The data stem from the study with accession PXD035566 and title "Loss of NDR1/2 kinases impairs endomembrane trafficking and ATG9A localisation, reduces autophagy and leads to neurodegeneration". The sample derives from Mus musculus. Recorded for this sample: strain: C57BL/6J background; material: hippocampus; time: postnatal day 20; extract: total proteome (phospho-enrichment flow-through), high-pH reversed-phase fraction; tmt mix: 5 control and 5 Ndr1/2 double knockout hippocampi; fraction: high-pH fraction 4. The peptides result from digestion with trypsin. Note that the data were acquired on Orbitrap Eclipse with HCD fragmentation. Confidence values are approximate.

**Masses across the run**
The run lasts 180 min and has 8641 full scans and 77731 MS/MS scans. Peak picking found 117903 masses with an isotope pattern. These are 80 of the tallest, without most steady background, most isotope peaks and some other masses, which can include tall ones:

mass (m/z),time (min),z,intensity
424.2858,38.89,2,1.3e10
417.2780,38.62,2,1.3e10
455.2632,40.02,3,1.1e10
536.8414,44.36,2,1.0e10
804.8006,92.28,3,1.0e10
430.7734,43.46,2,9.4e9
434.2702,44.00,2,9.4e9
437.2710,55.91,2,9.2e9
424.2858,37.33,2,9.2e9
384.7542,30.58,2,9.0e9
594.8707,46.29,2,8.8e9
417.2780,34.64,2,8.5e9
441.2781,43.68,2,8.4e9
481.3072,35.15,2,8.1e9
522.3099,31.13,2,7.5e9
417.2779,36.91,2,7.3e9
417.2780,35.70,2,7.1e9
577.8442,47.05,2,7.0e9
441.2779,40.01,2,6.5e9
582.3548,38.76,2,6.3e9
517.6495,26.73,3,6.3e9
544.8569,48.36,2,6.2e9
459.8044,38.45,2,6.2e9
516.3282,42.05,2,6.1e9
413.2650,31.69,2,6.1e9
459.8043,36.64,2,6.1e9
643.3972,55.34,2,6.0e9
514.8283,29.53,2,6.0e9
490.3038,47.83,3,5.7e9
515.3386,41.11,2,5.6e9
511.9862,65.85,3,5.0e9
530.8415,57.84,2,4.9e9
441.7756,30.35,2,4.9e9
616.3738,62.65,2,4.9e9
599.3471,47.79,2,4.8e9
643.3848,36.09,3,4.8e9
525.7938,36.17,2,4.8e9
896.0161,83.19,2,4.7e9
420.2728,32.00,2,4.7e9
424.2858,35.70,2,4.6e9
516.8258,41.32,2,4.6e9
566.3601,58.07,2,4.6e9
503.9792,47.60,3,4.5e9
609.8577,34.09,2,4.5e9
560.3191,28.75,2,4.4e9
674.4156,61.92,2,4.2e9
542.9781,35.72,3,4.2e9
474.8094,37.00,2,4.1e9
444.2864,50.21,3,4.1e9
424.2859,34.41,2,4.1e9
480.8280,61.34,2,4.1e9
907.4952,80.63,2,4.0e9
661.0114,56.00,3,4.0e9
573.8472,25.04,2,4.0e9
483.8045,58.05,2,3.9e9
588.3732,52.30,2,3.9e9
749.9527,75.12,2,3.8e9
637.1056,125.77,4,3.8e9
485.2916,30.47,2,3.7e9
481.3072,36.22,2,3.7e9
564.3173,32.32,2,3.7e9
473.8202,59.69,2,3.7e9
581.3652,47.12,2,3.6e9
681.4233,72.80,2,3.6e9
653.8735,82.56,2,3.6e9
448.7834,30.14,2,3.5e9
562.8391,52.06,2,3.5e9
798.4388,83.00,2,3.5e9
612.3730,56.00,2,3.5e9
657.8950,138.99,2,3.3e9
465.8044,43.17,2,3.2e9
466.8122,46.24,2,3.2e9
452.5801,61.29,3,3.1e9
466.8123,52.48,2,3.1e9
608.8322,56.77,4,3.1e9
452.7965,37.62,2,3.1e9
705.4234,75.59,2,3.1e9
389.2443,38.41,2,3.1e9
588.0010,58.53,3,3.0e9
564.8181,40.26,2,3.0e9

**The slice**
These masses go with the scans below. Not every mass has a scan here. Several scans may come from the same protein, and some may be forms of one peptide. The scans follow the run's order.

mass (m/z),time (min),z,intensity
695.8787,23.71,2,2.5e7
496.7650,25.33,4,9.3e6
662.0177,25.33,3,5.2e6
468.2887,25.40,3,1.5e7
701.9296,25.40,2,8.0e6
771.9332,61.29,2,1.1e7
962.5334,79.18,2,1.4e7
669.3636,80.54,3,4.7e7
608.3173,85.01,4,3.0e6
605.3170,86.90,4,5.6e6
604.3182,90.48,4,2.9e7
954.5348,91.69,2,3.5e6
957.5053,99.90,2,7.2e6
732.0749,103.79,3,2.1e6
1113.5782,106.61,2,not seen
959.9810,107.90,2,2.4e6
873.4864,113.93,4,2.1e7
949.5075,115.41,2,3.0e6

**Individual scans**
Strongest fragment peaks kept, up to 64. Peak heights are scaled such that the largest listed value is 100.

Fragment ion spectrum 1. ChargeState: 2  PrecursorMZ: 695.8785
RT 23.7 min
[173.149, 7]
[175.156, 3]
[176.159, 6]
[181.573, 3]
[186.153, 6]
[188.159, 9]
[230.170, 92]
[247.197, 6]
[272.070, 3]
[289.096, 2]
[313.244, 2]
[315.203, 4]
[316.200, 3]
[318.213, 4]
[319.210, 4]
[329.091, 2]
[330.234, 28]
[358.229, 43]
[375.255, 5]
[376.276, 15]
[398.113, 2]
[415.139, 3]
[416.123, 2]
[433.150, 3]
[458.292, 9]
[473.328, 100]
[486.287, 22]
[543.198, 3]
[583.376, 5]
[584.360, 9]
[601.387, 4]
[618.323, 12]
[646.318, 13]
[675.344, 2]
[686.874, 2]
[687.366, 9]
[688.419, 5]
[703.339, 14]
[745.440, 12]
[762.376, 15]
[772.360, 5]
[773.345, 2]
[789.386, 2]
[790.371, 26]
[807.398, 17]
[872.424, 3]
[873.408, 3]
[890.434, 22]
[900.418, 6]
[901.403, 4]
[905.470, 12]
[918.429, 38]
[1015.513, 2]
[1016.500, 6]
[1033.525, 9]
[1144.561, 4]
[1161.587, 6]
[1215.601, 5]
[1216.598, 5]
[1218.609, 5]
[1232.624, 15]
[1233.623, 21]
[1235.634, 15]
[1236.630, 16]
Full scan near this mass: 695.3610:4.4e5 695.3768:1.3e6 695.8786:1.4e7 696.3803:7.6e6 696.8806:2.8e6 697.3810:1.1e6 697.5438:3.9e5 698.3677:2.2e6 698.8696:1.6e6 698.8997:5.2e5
Possible peptides:
  [TMT6plex]-QQC[Carbamidomethyl]GSQPK[TMT6plex], probability 99%
Peak assignments:
  230.17 intact tag
  289.10 int(QC[Carbamidomethyl])
  330.23 a1
  358.23 b1
  376.28 y1
  433.15 int(QC[Carbamidomethyl]GS)
  458.29 a2
  473.33 y2
  486.29 b2
  583.38 y3-H2O
  584.36 y3-NH3
  601.39 y3
  618.32 a3
  646.32 b3
  675.34 a4
  686.87 precursor-H2O 2+
  687.37 precursor-NH3 2+
  688.42 y4
  703.34 b4
  745.44 y5
  762.38 a5
  772.36 b5-H2O
  773.35 b5-NH3
  790.37 b5
  890.43 a6
  900.42 b6-H2O
  901.40 b6-NH3
  905.47 y6
  918.43 b6
  1015.51 y7-H2O
  1016.50 y7-NH3
  1033.53 y7

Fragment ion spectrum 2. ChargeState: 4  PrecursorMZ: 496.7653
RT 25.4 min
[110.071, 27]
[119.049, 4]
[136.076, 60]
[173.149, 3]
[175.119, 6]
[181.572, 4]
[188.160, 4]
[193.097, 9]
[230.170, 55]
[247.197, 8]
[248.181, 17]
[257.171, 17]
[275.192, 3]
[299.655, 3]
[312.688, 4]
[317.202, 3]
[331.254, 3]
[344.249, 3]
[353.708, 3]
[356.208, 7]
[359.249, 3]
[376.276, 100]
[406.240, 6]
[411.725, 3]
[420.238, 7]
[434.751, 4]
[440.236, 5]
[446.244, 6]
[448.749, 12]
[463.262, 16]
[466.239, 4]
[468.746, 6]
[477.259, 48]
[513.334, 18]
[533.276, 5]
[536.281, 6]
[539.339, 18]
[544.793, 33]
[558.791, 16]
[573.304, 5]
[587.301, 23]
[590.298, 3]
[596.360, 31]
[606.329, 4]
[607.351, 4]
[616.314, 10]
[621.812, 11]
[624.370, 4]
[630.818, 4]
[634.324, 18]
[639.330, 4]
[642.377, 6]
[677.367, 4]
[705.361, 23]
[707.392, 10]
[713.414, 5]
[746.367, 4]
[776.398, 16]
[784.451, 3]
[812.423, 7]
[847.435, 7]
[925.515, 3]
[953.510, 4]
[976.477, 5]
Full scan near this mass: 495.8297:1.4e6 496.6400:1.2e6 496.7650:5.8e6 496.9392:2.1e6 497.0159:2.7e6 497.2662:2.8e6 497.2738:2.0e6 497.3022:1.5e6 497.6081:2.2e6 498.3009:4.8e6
Possible peptides:
  [TMT6plex]-RTHSQGGYGSQGYK[TMT6plex], probability 99%
Peak assignments:
  110.07 imm(H)
  136.08 imm(Y)
  230.17 intact tag
  356.21 b4 2+
  359.25 y1-NH3
  376.28 y1
  411.73 b5-NH3 2+
  420.24 b5 2+
  440.24 b6-NH3 2+
  448.75 b6 2+
  468.75 b7-NH3 2+
  477.26 b7 2+
  539.34 y2
  558.79 b8 2+
  587.30 b9 2+
  596.36 y3
  607.35 b3-NH3
  621.81 b10-H2O 2+
  630.82 b10 2+
  707.39 y4-NH3
  925.52 a7
  953.51 b7

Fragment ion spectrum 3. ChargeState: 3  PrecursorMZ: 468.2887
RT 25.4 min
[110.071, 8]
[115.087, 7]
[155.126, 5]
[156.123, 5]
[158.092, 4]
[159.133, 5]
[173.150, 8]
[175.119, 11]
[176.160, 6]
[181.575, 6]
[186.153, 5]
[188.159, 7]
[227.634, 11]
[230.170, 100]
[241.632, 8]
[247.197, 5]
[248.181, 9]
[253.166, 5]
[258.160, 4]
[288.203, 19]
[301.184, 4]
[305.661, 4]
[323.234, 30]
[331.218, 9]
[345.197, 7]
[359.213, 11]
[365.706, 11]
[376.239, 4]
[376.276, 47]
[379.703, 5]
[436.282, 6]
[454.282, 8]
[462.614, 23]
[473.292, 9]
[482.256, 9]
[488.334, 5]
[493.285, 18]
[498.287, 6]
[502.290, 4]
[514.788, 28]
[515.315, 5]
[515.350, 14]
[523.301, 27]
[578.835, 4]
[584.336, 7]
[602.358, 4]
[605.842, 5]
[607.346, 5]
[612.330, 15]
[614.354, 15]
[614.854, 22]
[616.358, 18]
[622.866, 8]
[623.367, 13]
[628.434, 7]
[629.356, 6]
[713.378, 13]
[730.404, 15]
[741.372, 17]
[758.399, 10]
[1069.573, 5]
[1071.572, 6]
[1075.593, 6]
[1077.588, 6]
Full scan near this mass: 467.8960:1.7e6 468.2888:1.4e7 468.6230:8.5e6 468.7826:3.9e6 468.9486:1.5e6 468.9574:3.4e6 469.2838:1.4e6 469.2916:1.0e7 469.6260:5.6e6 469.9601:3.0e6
Possible peptides:
  [TMT6plex]-ERNELRK[TMT6plex], probability 95%
Peak assignments:
  230.17 intact tag
  258.16 b2 2+
  323.23 y3 2+
  331.22 a1
  359.21 b1
  376.28 y1
  379.70 b4 2+
  462.61 precursor-NH3 3+
  498.29 b2-NH3
  515.32 b2
  515.35 y2-NH3
  612.33 b3-NH3
  628.43 y3-NH3
  629.36 b3
  730.40 a4
  741.37 b4-NH3
  758.40 b4

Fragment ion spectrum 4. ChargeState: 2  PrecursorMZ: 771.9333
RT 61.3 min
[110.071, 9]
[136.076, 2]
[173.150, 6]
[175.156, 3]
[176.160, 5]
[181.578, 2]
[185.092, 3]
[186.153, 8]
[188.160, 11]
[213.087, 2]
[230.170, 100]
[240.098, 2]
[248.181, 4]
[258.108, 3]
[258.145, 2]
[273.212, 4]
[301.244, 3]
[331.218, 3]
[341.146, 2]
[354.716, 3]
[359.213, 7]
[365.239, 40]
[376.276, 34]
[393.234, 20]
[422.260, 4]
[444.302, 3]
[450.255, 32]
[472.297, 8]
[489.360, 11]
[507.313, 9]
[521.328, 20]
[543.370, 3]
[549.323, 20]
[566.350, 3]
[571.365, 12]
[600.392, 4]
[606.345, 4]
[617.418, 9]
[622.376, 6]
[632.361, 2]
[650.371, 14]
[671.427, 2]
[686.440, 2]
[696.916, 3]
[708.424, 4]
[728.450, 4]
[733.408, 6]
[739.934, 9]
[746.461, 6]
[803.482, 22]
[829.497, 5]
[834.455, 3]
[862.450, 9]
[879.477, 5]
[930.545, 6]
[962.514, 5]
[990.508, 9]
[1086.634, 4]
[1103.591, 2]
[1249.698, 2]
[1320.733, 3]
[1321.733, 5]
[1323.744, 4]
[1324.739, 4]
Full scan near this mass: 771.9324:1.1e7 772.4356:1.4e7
Possible peptides:
  [TMT6plex]-YGVTM[Oxidation]EQIK[TMT6plex], probability 99%
Peak assignments:
  136.08 imm(Y)
  230.17 intact tag
  258.15 int(GVT)
  365.24 a1
  376.28 y1
  393.23 b1
  422.26 a2
  450.26 b2
  489.36 y2
  521.33 a3
  549.32 b3
  600.39 y3-NH3
  617.42 y3
  622.38 a4
  632.36 b4-H2O
  650.37 b4
  728.45 y4-H2O
  733.41 b5-CH4SO
  739.93 precursor-CH4SO 2+
  746.46 y4
  829.50 y5-CH4SO
  862.45 b6-CH4SO
  930.55 y6-CH4SO
  990.51 b7-CH4SO
  1086.63 y8-CH4SO
  1103.59 b8-CH4SO

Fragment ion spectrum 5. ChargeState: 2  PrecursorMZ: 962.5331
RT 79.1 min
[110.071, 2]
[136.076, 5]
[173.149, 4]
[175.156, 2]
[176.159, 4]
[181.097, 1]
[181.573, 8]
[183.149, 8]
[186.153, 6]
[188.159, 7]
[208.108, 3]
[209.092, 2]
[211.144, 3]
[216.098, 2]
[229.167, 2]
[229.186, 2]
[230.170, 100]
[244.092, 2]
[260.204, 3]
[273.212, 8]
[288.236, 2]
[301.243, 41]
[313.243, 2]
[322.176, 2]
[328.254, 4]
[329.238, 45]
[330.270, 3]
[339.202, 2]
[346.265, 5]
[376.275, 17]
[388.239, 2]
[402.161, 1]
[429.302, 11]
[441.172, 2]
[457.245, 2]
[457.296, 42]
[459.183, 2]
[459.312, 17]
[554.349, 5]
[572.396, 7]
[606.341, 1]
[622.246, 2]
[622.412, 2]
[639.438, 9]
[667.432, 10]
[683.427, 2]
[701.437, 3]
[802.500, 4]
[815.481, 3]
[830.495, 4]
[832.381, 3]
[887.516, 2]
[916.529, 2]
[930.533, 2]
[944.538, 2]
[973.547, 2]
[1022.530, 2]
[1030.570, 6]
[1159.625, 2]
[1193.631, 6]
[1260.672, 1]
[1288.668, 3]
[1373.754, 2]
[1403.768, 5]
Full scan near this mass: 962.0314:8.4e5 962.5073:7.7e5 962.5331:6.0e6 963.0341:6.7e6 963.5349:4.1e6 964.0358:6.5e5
Possible peptides:
  [TMT6plex]-VQPIYGGTNEIM[Oxidation]K[TMT6plex], probability 99%
Peak assignments:
  136.08 imm(Y)
  183.15 int(PI-CO)
  211.14 int(PI)
  216.10 int(TN)
  230.17 intact tag
  244.09 int(NE)
  301.24 a1
  329.24 b1
  339.20 int(QPI)
  376.28 y1
  402.16 int(GTNE)
  429.30 a2
  457.30 b2
  459.31 y2-CH4SO
  554.35 b3
  572.40 y3-CH4SO
  639.44 a4
  667.43 b4
  701.44 y4-CH4SO
  802.50 a5
  815.48 y5-CH4SO
  830.50 b5
  887.52 b6
  916.53 y6-CH4SO
  930.53 precursor-CH4SO 2+
  944.54 b7
  973.55 y7-CH4SO
  1030.57 y8-CH4SO
  1159.63 b9
  1193.63 y9-CH4SO
  1260.67 a10
  1288.67 b10
  1403.77 y11-CH4SO

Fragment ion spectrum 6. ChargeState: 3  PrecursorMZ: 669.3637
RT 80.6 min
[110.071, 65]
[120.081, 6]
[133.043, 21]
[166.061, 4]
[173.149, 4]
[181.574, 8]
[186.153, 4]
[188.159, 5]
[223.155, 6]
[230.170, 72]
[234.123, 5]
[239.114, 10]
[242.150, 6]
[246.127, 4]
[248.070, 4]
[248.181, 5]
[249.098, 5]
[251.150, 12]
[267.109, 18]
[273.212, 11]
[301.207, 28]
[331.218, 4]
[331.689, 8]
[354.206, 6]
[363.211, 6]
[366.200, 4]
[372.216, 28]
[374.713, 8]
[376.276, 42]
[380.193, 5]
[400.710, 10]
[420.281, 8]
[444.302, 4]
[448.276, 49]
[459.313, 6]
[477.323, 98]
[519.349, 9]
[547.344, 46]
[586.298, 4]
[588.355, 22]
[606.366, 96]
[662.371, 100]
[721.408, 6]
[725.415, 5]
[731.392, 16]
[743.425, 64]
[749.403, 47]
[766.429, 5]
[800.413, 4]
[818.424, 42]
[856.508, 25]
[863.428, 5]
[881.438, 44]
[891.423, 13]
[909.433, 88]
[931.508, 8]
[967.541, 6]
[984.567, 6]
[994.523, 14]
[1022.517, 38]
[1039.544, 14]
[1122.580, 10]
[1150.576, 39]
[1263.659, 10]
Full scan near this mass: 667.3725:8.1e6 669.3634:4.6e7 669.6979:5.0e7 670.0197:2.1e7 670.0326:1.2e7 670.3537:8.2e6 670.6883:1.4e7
Possible peptides:
  [TMT6plex]-AFVDSC[Carbamidomethyl]LQLHETK[TMT6plex], probability 99%
Peak assignments:
  110.07 imm(H)
  120.08 imm(F)
  133.04 imm(C(cam))
  223.16 int(LH-CO)
  230.17 intact tag
  239.11 int(HE-CO)
  242.15 int(LQ)
  248.07 int(SC[Carbamidomethyl])
  249.10 int(HE-H2O)
  251.15 int(LH)
  267.11 int(HE)
  273.21 a1
  301.21 b1
  363.21 y4-H2O 2+
  372.22 y4 2+
  376.28 y1
  380.19 int(LHE)
  420.28 a2
  448.28 b2
  459.31 y2-H2O
  477.32 y2
  519.35 a3
  547.34 b3
  588.36 y3-H2O
  606.37 y3
  662.37 b4
  721.41 a5
  725.42 y4-H2O
  731.39 b5-H2O
  743.43 y4
  749.40 b5
  856.51 y5
  881.44 a6
  891.42 b6-H2O
  909.43 b6
  967.54 y6-NH3
  984.57 y6
  994.52 a7
  1022.52 b7
  1122.58 a8
  1150.58 b8
  1263.66 b9

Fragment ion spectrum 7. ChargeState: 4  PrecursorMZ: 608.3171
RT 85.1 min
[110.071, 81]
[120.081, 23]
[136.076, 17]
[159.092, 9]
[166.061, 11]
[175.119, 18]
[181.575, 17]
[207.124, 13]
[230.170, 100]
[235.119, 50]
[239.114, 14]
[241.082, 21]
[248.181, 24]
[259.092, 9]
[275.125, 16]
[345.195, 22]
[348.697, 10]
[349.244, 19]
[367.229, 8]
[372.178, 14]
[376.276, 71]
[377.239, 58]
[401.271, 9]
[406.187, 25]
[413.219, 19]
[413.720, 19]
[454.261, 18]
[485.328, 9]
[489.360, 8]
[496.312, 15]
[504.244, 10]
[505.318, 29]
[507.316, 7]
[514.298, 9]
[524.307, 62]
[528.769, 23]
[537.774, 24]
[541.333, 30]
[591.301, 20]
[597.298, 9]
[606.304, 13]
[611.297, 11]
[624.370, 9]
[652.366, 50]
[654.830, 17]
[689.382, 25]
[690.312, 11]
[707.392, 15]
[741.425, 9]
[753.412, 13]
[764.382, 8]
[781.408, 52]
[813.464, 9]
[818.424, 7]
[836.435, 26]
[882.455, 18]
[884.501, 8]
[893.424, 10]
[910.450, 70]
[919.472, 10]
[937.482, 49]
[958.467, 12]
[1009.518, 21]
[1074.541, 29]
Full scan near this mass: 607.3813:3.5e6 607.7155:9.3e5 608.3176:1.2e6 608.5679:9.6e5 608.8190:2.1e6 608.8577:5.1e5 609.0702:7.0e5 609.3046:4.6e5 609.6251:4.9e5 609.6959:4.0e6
Possible peptides:
  [TMT6plex]-FFQEEVIPHHTEW[Oxidation]EK[TMT6plex], probability 90%
Peak assignments:
  110.07 imm(H)
  120.08 imm(F)
  159.09 imm(W)
  207.12 int(PH-CO)
  230.17 intact tag
  235.12 int(PH)
  239.11 int(HT)
  241.08 int(EE-H2O)
  259.09 int(EE)
  275.13 int(HH)
  345.20 y3-H2O 2+
  349.24 a1
  372.18 int(PHH)
  376.28 y1
  377.24 b1
  496.31 a2
  505.32 y2
  524.31 b2
  528.77 y6-H2O 2+
  537.77 y6 2+
  597.30 y7-H2O 2+
  606.30 y7 2+
  624.37 a3
  652.37 b3
  654.83 y8 2+
  689.38 y3-H2O
  707.39 y3
  753.41 a4
  764.38 b4-NH3
  781.41 b4
  818.42 y4-H2O
  836.44 y4
  882.46 a5
  893.42 b5-NH3
  910.45 b5
  919.47 y5-H2O
  937.48 y5
  1009.52 b6
  1074.54 y6

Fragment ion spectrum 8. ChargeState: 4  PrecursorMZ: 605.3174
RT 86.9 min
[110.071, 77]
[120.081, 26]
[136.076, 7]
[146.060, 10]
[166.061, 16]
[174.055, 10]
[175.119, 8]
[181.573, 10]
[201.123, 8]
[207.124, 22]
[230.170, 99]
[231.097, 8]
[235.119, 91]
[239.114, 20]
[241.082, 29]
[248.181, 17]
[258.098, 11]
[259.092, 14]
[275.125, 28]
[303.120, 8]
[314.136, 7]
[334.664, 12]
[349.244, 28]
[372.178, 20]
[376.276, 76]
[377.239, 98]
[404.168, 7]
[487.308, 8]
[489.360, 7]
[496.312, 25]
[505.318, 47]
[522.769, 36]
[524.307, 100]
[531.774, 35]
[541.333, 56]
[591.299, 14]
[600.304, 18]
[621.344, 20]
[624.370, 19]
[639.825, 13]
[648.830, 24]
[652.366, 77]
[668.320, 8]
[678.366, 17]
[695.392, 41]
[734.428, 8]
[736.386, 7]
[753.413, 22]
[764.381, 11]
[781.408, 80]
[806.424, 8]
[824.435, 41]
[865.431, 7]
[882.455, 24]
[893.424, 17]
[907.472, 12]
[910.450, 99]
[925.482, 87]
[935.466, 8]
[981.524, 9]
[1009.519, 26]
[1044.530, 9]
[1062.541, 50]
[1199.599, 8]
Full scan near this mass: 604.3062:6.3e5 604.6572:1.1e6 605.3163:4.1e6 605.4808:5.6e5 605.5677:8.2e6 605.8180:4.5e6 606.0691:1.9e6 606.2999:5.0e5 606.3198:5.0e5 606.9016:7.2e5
Against scan 7, this peptide measures about 12.00 Da lighter. Shared peaks include scan 7's b1, b2, b3, b4, b5, b6, y1 and y2. Shifted by that mass, divided by the ion's charge: that scan's y3 to 695.39, y4 to 824.44, y5 to 925.48, y6 to 1062.54, y6 2+ to 531.77.
Possible peptides:
  [TMT6plex]-FFQEEVIPHHTEW[Trp->Kynurenin]EK[TMT6plex], probability 90%
Peak assignments:
  110.07 imm(H)
  120.08 imm(F)
  207.12 int(PH-CO)
  230.17 intact tag
  231.10 int(TE)
  235.12 int(PH)
  239.11 int(HT)
  241.08 int(EE-H2O)
  259.09 int(EE)
  275.13 int(HH)
  349.24 a1
  372.18 int(PHH)
  376.28 y1
  377.24 b1
  487.31 y2-H2O
  496.31 a2
  505.32 y2
  522.77 y6-H2O 2+
  524.31 b2
  531.77 y6 2+
  591.30 y7-H2O 2+
  600.30 y7 2+
  624.37 a3
  639.83 y8-H2O 2+
  648.83 y8 2+
  652.37 b3
  678.37 y3-NH3
  695.39 y3
  753.41 a4
  764.38 b4-NH3
  781.41 b4
  806.42 y4-H2O
  824.44 y4
  882.46 a5
  893.42 b5-NH3
  907.47 y5-H2O
  910.45 b5
  925.48 y5
  981.52 a6
  1009.52 b6
  1044.53 y6-H2O
  1062.54 y6
  1199.60 y7

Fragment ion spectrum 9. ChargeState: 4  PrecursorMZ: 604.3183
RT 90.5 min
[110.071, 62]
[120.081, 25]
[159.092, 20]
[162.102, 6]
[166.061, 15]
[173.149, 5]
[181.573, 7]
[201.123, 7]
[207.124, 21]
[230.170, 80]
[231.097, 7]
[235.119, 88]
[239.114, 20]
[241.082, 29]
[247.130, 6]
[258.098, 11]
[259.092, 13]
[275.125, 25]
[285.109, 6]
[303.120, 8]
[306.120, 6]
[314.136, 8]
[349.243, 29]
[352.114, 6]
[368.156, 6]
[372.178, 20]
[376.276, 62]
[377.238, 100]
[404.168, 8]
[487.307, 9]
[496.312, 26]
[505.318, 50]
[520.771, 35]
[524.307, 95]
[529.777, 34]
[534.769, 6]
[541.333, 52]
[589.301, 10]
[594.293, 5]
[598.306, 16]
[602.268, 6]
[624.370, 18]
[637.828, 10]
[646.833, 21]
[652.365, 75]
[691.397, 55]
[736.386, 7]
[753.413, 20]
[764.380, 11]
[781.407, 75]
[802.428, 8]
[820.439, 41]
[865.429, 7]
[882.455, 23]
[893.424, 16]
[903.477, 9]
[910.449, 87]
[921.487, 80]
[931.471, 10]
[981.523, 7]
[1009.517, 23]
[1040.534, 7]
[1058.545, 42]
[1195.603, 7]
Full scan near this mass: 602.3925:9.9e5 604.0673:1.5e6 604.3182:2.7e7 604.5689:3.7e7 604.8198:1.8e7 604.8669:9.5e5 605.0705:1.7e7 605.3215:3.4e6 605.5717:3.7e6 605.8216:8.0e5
Relative to scan 8, the neutral mass is about 4.00 Da lighter. The peaks in common include scan 8's b1, b2, b3, b4, b5, b6, y1 and y2. Moved by the same mass, divided by the ion's charge: scan 8's y3 to 691.40, y4 to 820.44, y5 to 921.49, y6 to 1058.55, y6 2+ to 529.78.
Possible peptides:
  [TMT6plex]-FFQEEVIPHHTEWEK[TMT6plex], probability 99%
Peak assignments:
  110.07 imm(H)
  120.08 imm(F)
  159.09 imm(W)
  207.12 int(PH-CO)
  230.17 intact tag
  231.10 int(TE)
  235.12 int(PH)
  239.11 int(HT)
  241.08 int(EE-H2O)
  247.13 int(HH-CO)
  259.09 int(EE)
  275.13 int(HH)
  349.24 a1
  368.16 int(HTE)
  372.18 int(PHH)
  376.28 y1
  377.24 b1
  487.31 y2-H2O
  496.31 a2
  505.32 y2
  520.77 y6-H2O 2+
  524.31 b2
  529.78 y6 2+
  589.30 y7-H2O 2+
  598.31 y7 2+
  602.27 int(PHHTE)
  624.37 a3
  637.83 y8-H2O 2+
  646.83 y8 2+
  652.37 b3
  691.40 y3
  753.41 a4
  764.38 b4-NH3
  781.41 b4
  802.43 y4-H2O
  820.44 y4
  882.46 a5
  893.42 b5-NH3
  903.48 y5-H2O
  910.45 b5
  921.49 y5
  981.52 a6
  1009.52 b6
  1040.53 y6-H2O
  1058.55 y6
  1195.60 y7

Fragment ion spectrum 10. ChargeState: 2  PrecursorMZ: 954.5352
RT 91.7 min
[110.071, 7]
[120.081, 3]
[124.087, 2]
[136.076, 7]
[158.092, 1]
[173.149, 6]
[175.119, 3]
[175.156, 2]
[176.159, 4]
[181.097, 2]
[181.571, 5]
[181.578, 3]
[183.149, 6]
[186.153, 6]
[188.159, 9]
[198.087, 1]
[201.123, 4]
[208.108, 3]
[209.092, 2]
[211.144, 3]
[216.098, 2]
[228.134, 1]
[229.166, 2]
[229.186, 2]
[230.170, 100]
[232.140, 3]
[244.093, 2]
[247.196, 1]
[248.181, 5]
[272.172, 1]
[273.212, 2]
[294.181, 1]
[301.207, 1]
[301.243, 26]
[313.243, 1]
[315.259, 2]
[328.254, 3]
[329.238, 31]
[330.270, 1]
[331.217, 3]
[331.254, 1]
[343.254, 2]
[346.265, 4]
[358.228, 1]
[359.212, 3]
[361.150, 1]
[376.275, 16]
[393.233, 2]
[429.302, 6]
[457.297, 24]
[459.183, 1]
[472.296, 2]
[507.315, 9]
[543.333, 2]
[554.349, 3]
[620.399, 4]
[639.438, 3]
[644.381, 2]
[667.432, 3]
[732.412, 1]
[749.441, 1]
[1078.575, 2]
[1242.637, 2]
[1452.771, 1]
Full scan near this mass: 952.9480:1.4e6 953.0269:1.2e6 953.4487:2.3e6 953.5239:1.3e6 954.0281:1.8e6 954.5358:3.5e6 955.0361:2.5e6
Relative to scan 5, the neutral mass is about 16.00 Da lighter. The peaks in common include that scan's b1, b2, b3, b4 and y1.
Possible peptides:
  [TMT6plex]-VQPIYGGTNEIMK[TMT6plex], probability 99%
Peak assignments:
  136.08 imm(Y)
  198.09 int(GGT-H2O)
  216.10 int(GGT)
  230.17 intact tag
  301.24 a1
  329.24 b1
  376.28 y1
  429.30 a2
  457.30 b2
  507.32 y2
  554.35 b3
  620.40 y3
  639.44 a4
  667.43 b4
  732.41 y4-NH3
  749.44 y4
  1078.58 y8

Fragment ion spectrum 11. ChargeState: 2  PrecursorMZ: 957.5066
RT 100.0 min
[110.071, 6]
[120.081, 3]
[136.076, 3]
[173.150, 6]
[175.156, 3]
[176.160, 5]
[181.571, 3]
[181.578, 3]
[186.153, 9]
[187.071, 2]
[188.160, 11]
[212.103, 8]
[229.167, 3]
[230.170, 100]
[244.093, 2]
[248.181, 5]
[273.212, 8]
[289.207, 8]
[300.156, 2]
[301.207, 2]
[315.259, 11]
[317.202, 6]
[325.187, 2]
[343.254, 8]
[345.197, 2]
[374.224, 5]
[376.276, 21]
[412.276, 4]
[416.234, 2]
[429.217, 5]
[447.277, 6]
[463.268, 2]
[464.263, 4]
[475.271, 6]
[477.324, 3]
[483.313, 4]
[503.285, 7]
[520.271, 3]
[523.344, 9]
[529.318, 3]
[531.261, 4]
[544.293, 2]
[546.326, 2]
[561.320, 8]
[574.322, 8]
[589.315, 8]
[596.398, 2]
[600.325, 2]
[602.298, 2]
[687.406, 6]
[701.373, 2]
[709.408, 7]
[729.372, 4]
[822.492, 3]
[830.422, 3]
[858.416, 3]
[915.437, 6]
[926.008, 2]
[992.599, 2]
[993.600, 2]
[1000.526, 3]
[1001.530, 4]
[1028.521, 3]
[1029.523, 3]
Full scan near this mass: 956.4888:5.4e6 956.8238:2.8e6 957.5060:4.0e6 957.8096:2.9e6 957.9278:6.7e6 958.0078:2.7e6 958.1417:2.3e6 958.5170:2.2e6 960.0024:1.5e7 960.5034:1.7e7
Possible peptides:
  [TMT6plex]-SGTNM[Oxidation]GEGLLGEFK[TMT6plex], probability 99%
Peak assignments:
  120.08 imm(F)
  230.17 intact tag
  244.09 int(GEG)
  289.21 a1
  300.16 int(EGL)
  317.20 b1
  374.22 b2
  376.28 y1
  447.28 a3
  475.27 b3
  523.34 y2
  561.32 y8 2+
  589.32 b4
  709.41 y4
  729.37 b6-CH4SO
  822.49 y5
  858.42 b7-CH4SO
  915.44 b8-CH4SO
  992.60 y7
  993.60 y7 isotope
  1028.52 b9-CH4SO
  1029.52 b9-CH4SO isotope

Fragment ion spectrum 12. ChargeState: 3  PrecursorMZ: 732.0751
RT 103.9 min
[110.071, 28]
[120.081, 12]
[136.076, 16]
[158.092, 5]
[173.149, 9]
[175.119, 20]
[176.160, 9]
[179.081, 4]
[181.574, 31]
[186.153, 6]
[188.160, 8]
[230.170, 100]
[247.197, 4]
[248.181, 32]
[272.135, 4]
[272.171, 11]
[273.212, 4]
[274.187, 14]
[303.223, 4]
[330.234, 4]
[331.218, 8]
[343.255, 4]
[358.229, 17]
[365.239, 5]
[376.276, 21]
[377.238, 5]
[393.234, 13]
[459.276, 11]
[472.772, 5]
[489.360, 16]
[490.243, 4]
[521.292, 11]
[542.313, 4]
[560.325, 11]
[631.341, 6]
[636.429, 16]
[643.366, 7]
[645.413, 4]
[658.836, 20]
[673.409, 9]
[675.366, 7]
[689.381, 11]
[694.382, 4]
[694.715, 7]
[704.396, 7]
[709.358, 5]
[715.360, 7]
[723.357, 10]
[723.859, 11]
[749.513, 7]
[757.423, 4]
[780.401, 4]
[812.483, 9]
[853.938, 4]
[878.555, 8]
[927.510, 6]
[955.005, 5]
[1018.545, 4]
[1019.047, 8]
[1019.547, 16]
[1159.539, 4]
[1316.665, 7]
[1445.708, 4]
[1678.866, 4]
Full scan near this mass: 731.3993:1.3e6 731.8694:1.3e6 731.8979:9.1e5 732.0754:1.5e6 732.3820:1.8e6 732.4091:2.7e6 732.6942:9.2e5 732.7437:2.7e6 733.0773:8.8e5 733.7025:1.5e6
Possible peptides:
  [TMT6plex]-TQTLRDQEDEIFK[TMT6plex]L, probability 99%
Peak assignments:
  120.08 imm(F)
  230.17 intact tag
  303.22 a1
  331.22 b1
  459.28 b2
  472.77 b6 2+
  489.36 y2
  542.31 b3-H2O
  560.33 b3
  636.43 y3
  645.41 a4
  658.84 b9 2+
  673.41 b4
  723.36 b10 2+
  723.86 b10 2+ isotope
  749.51 y4
  812.48 b5-NH3
  878.56 y5
  927.51 b6-NH3
  1316.67 b9
  1445.71 b10

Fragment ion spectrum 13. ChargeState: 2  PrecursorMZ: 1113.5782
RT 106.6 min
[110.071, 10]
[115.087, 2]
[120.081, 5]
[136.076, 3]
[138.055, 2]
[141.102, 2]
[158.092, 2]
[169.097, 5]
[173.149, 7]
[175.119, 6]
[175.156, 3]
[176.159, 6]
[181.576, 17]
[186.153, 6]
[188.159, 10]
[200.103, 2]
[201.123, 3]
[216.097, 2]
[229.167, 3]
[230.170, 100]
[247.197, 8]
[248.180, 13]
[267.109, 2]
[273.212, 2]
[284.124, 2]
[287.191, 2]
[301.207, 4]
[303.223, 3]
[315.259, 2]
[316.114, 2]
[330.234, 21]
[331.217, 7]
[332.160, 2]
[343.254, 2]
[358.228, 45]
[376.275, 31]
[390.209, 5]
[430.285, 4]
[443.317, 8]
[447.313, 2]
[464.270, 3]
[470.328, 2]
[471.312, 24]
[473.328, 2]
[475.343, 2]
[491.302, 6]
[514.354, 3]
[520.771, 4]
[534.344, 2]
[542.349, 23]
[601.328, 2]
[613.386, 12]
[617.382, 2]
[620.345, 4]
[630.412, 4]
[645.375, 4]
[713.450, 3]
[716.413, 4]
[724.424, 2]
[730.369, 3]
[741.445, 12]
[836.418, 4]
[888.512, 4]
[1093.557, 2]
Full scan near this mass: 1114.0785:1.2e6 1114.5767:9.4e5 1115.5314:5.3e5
Possible peptides:
  [TMT6plex]-QLAAQFMNGSLSEEDK[TMT6plex], probability 99%
Peak assignments:
  120.08 imm(F)
  200.10 int(AQ)
  201.12 int(SL)
  230.17 intact tag
  330.23 a1
  358.23 b1
  376.28 y1
  443.32 a2
  471.31 b2
  491.30 y2
  514.35 a3
  542.35 b3
  613.39 b4
  620.35 y3
  713.45 a5
  724.42 b5-NH3
  741.45 b5
  836.42 y5
  888.51 b6
  1093.56 y8

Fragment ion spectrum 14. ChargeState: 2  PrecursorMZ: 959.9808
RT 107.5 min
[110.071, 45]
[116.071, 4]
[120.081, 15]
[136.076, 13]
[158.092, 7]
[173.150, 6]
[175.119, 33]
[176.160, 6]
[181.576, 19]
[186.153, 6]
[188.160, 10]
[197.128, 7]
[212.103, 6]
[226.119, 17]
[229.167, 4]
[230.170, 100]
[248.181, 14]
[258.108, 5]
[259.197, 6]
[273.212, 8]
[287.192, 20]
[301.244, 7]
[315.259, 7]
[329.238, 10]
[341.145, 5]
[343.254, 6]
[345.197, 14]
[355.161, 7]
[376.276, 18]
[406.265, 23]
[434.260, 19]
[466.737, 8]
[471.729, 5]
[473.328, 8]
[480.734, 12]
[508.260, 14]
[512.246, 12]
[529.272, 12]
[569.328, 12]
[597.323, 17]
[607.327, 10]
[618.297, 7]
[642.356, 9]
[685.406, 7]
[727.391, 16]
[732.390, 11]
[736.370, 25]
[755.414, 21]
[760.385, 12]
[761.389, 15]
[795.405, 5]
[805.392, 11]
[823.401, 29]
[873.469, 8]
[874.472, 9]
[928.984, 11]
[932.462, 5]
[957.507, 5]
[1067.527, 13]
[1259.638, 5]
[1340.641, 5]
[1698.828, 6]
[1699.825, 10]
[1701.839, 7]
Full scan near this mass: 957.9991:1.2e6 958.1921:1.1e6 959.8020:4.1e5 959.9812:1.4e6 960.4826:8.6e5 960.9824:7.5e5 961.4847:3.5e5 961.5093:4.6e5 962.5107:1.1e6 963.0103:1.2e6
Possible peptides:
  [TMT6plex]-GFYYLM[Oxidation]QELPQER, probability 99%
Peak assignments:
  120.08 imm(F)
  136.08 imm(Y)
  158.09 y1-NH3
  175.12 y1
  230.17 intact tag
  259.20 a1
  287.19 b1
  355.16 int(PQE)
  406.27 a2
  434.26 b2
  512.25 y4-NH3
  529.27 y4
  569.33 a3
  597.32 b3
  642.36 y5
  732.39 a4
  760.39 b4
  873.47 b5

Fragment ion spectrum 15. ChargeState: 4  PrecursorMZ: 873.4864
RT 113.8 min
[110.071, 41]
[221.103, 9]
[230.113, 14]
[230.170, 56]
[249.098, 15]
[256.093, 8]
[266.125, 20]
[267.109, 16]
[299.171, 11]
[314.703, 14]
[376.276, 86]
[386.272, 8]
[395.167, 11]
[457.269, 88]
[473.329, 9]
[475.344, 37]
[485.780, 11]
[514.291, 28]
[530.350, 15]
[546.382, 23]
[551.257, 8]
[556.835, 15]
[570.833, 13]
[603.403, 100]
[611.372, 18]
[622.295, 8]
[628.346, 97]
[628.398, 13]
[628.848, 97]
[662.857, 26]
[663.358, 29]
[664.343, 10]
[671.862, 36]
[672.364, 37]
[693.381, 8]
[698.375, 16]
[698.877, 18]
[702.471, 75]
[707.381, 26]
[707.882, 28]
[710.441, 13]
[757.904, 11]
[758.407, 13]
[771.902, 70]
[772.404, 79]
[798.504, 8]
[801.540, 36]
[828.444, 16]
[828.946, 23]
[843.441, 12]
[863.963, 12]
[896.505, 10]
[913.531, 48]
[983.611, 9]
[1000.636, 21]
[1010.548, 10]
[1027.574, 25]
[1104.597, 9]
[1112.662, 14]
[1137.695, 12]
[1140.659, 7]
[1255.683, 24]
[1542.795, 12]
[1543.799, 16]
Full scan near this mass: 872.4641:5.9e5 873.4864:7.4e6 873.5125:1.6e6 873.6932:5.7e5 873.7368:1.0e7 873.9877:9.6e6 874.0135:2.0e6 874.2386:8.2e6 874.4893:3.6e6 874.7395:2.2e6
Possible peptides:
  [TMT6plex]-RLEVADGGLDSAELATQLGVEHQAVVGAVK[TMT6plex], probability 99%
Peak assignments:
  110.07 imm(H)
  230.11 int(TQ)
  230.17 intact tag
  249.10 int(EH-H2O)
  266.13 int(HQ)
  267.11 int(EH)
  299.17 int(QLG)
  314.70 b3 2+
  376.28 y1
  386.27 b1
  395.17 int(EHQ)
  457.27 b6 2+
  475.34 y2
  485.78 b7 2+
  514.29 b8 2+
  546.38 y3
  570.83 b9 2+
  603.40 y4
  611.37 b3-NH3
  628.35 b10 2+
  628.40 b3
  628.85 b10 2+ isotope
  662.86 b11-H2O 2+
  663.36 b11-H2O 2+ isotope
  671.86 b11 2+
  672.36 b11 2+ isotope
  698.38 b12-H2O 2+
  698.88 b12-H2O 2+ isotope
  702.47 y5
  707.38 b12 2+
  707.88 b12 2+ isotope
  710.44 b4-NH3
  771.90 b13 2+
  772.40 b13 2+ isotope
  798.50 b5
  801.54 y6
  828.44 b14 2+
  828.95 b14 2+ isotope
  863.96 b15 2+
  896.51 b6-NH3
  913.53 b6
  983.61 y8-NH3
  1000.64 y8
  1010.55 b8-NH3
  1027.57 b8
  1104.60 b20-NH3 2+
  1112.66 a9
  1137.70 y9
  1140.66 b9
  1255.68 b10
  1542.80 b13
  1543.80 b13 isotope

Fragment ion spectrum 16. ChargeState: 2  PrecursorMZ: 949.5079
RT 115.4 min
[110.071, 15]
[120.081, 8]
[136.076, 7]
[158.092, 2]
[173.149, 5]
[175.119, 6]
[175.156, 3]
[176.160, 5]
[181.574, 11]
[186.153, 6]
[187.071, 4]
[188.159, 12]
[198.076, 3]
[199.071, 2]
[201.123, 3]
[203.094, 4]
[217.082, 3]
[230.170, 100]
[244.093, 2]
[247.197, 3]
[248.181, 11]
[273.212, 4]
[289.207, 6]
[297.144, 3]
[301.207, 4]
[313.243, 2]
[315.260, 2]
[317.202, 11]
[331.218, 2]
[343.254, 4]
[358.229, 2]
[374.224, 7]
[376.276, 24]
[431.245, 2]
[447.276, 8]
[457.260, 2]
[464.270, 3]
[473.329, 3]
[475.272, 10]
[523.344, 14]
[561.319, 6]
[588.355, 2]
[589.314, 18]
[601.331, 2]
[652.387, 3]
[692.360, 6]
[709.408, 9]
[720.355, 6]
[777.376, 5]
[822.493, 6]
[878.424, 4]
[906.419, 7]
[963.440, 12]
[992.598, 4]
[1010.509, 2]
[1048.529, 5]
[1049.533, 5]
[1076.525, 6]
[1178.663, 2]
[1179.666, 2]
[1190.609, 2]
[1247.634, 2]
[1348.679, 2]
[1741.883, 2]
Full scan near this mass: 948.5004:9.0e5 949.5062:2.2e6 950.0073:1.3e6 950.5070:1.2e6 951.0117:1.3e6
Compared with scan 11, this peptide measures about 16.00 Da lighter. The peaks in common include scan 11's b3, b4, y1, y2, y4, y5, y7 and y8 2+.
Possible peptides:
  [TMT6plex]-SGTNMGEGLLGEFK[TMT6plex], probability 99%
Peak assignments:
  120.08 imm(F)
  230.17 intact tag
  244.09 int(GEG)
  289.21 a1
  317.20 b1
  374.22 b2
  376.28 y1
  447.28 a3
  457.26 b3-H2O
  475.27 b3
  523.34 y2
  561.32 y8 2+
  589.31 b4
  652.39 y3
  692.36 a5
  709.41 y4
  720.36 b5
  777.38 b6
  822.49 y5
  878.42 a7
  906.42 b7
  963.44 b8
  992.60 y7
  1048.53 a9
  1049.53 a9 isotope
  1076.53 b9
  1178.66 y9
  1179.67 y9 isotope

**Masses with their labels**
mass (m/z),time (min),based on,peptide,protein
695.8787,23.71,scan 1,[TMT6plex]-QQC[Carbamidomethyl]GSQPK[TMT6plex],Dgke
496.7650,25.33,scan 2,[TMT6plex]-RTHSQGGYGSQGYK[TMT6plex],Farsa
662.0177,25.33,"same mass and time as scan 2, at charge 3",[TMT6plex]-RTHSQGGYGSQGYK[TMT6plex],Farsa
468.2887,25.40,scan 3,[TMT6plex]-ERNELRK[TMT6plex],Farsa (or a close relative)
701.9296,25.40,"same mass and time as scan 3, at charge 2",[TMT6plex]-ERNELRK[TMT6plex],Farsa (or a close relative)
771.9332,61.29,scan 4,[TMT6plex]-YGVTM[Oxidation]EQIK[TMT6plex],Lysmd1 (or a close relative)
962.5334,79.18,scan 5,[TMT6plex]-VQPIYGGTNEIM[Oxidation]K[TMT6plex],Acadl
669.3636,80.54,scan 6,[TMT6plex]-AFVDSC[Carbamidomethyl]LQLHETK[TMT6plex],Acadl
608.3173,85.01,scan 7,[TMT6plex]-FFQEEVIPHHTEW[Oxidation]EK[TMT6plex],Acadl
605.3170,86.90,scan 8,[TMT6plex]-FFQEEVIPHHTEW[Trp->Kynurenin]EK[TMT6plex],Acadl
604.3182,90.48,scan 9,[TMT6plex]-FFQEEVIPHHTEWEK[TMT6plex],Acadl
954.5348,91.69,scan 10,[TMT6plex]-VQPIYGGTNEIMK[TMT6plex],Acadl
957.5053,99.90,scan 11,[TMT6plex]-SGTNM[Oxidation]GEGLLGEFK[TMT6plex],Dgke
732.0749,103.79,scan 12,[TMT6plex]-TQTLRDQEDEIFK[TMT6plex]L,Lysmd1
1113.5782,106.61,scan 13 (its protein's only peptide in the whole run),[TMT6plex]-QLAAQFMNGSLSEEDK[TMT6plex],Bid (rests on one peptide)
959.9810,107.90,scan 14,[TMT6plex]-GFYYLM[Oxidation]QELPQER,Acadl
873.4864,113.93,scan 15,[TMT6plex]-RLEVADGGLDSAELATQLGVEHQAVVGAVK[TMT6plex],Farsa
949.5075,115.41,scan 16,[TMT6plex]-SGTNMGEGLLGEFK[TMT6plex],Dgke

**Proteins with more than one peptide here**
- Scans 1, 11 and 16: 2 peptides of Diacylglycerol kinase epsilon (Dgke, Q9R1C6). These scans cover residues 140-147 and 225-238 of its 564 residues.
- Scans 2, 3 and 15: 3 peptides of Phenylalanine--tRNA ligase alpha subunit (Farsa, Q8C0C7). These scans cover residues 13-42, 155-161 and 298-311 of its 508 residues. 1 of the peptides could also come from a close relative.
- Scans 4 and 12: 2 peptides of LysM and putative peptidoglycan-binding domain-containing protein 1 (Lysmd1, Q9D0E3). These scans cover residues 57-65 and 213-226 of its 226 residues. 1 of the peptides could also come from a close relative.
- Scans 5, 6, 7, 8, 9, 10 and 14: 4 peptides of Long-chain specific acyl-CoA dehydrogenase, mitochondrial (Acadl, P51174). These scans cover residues 67-81, 280-292, 346-358 and 407-419 of its 430 residues.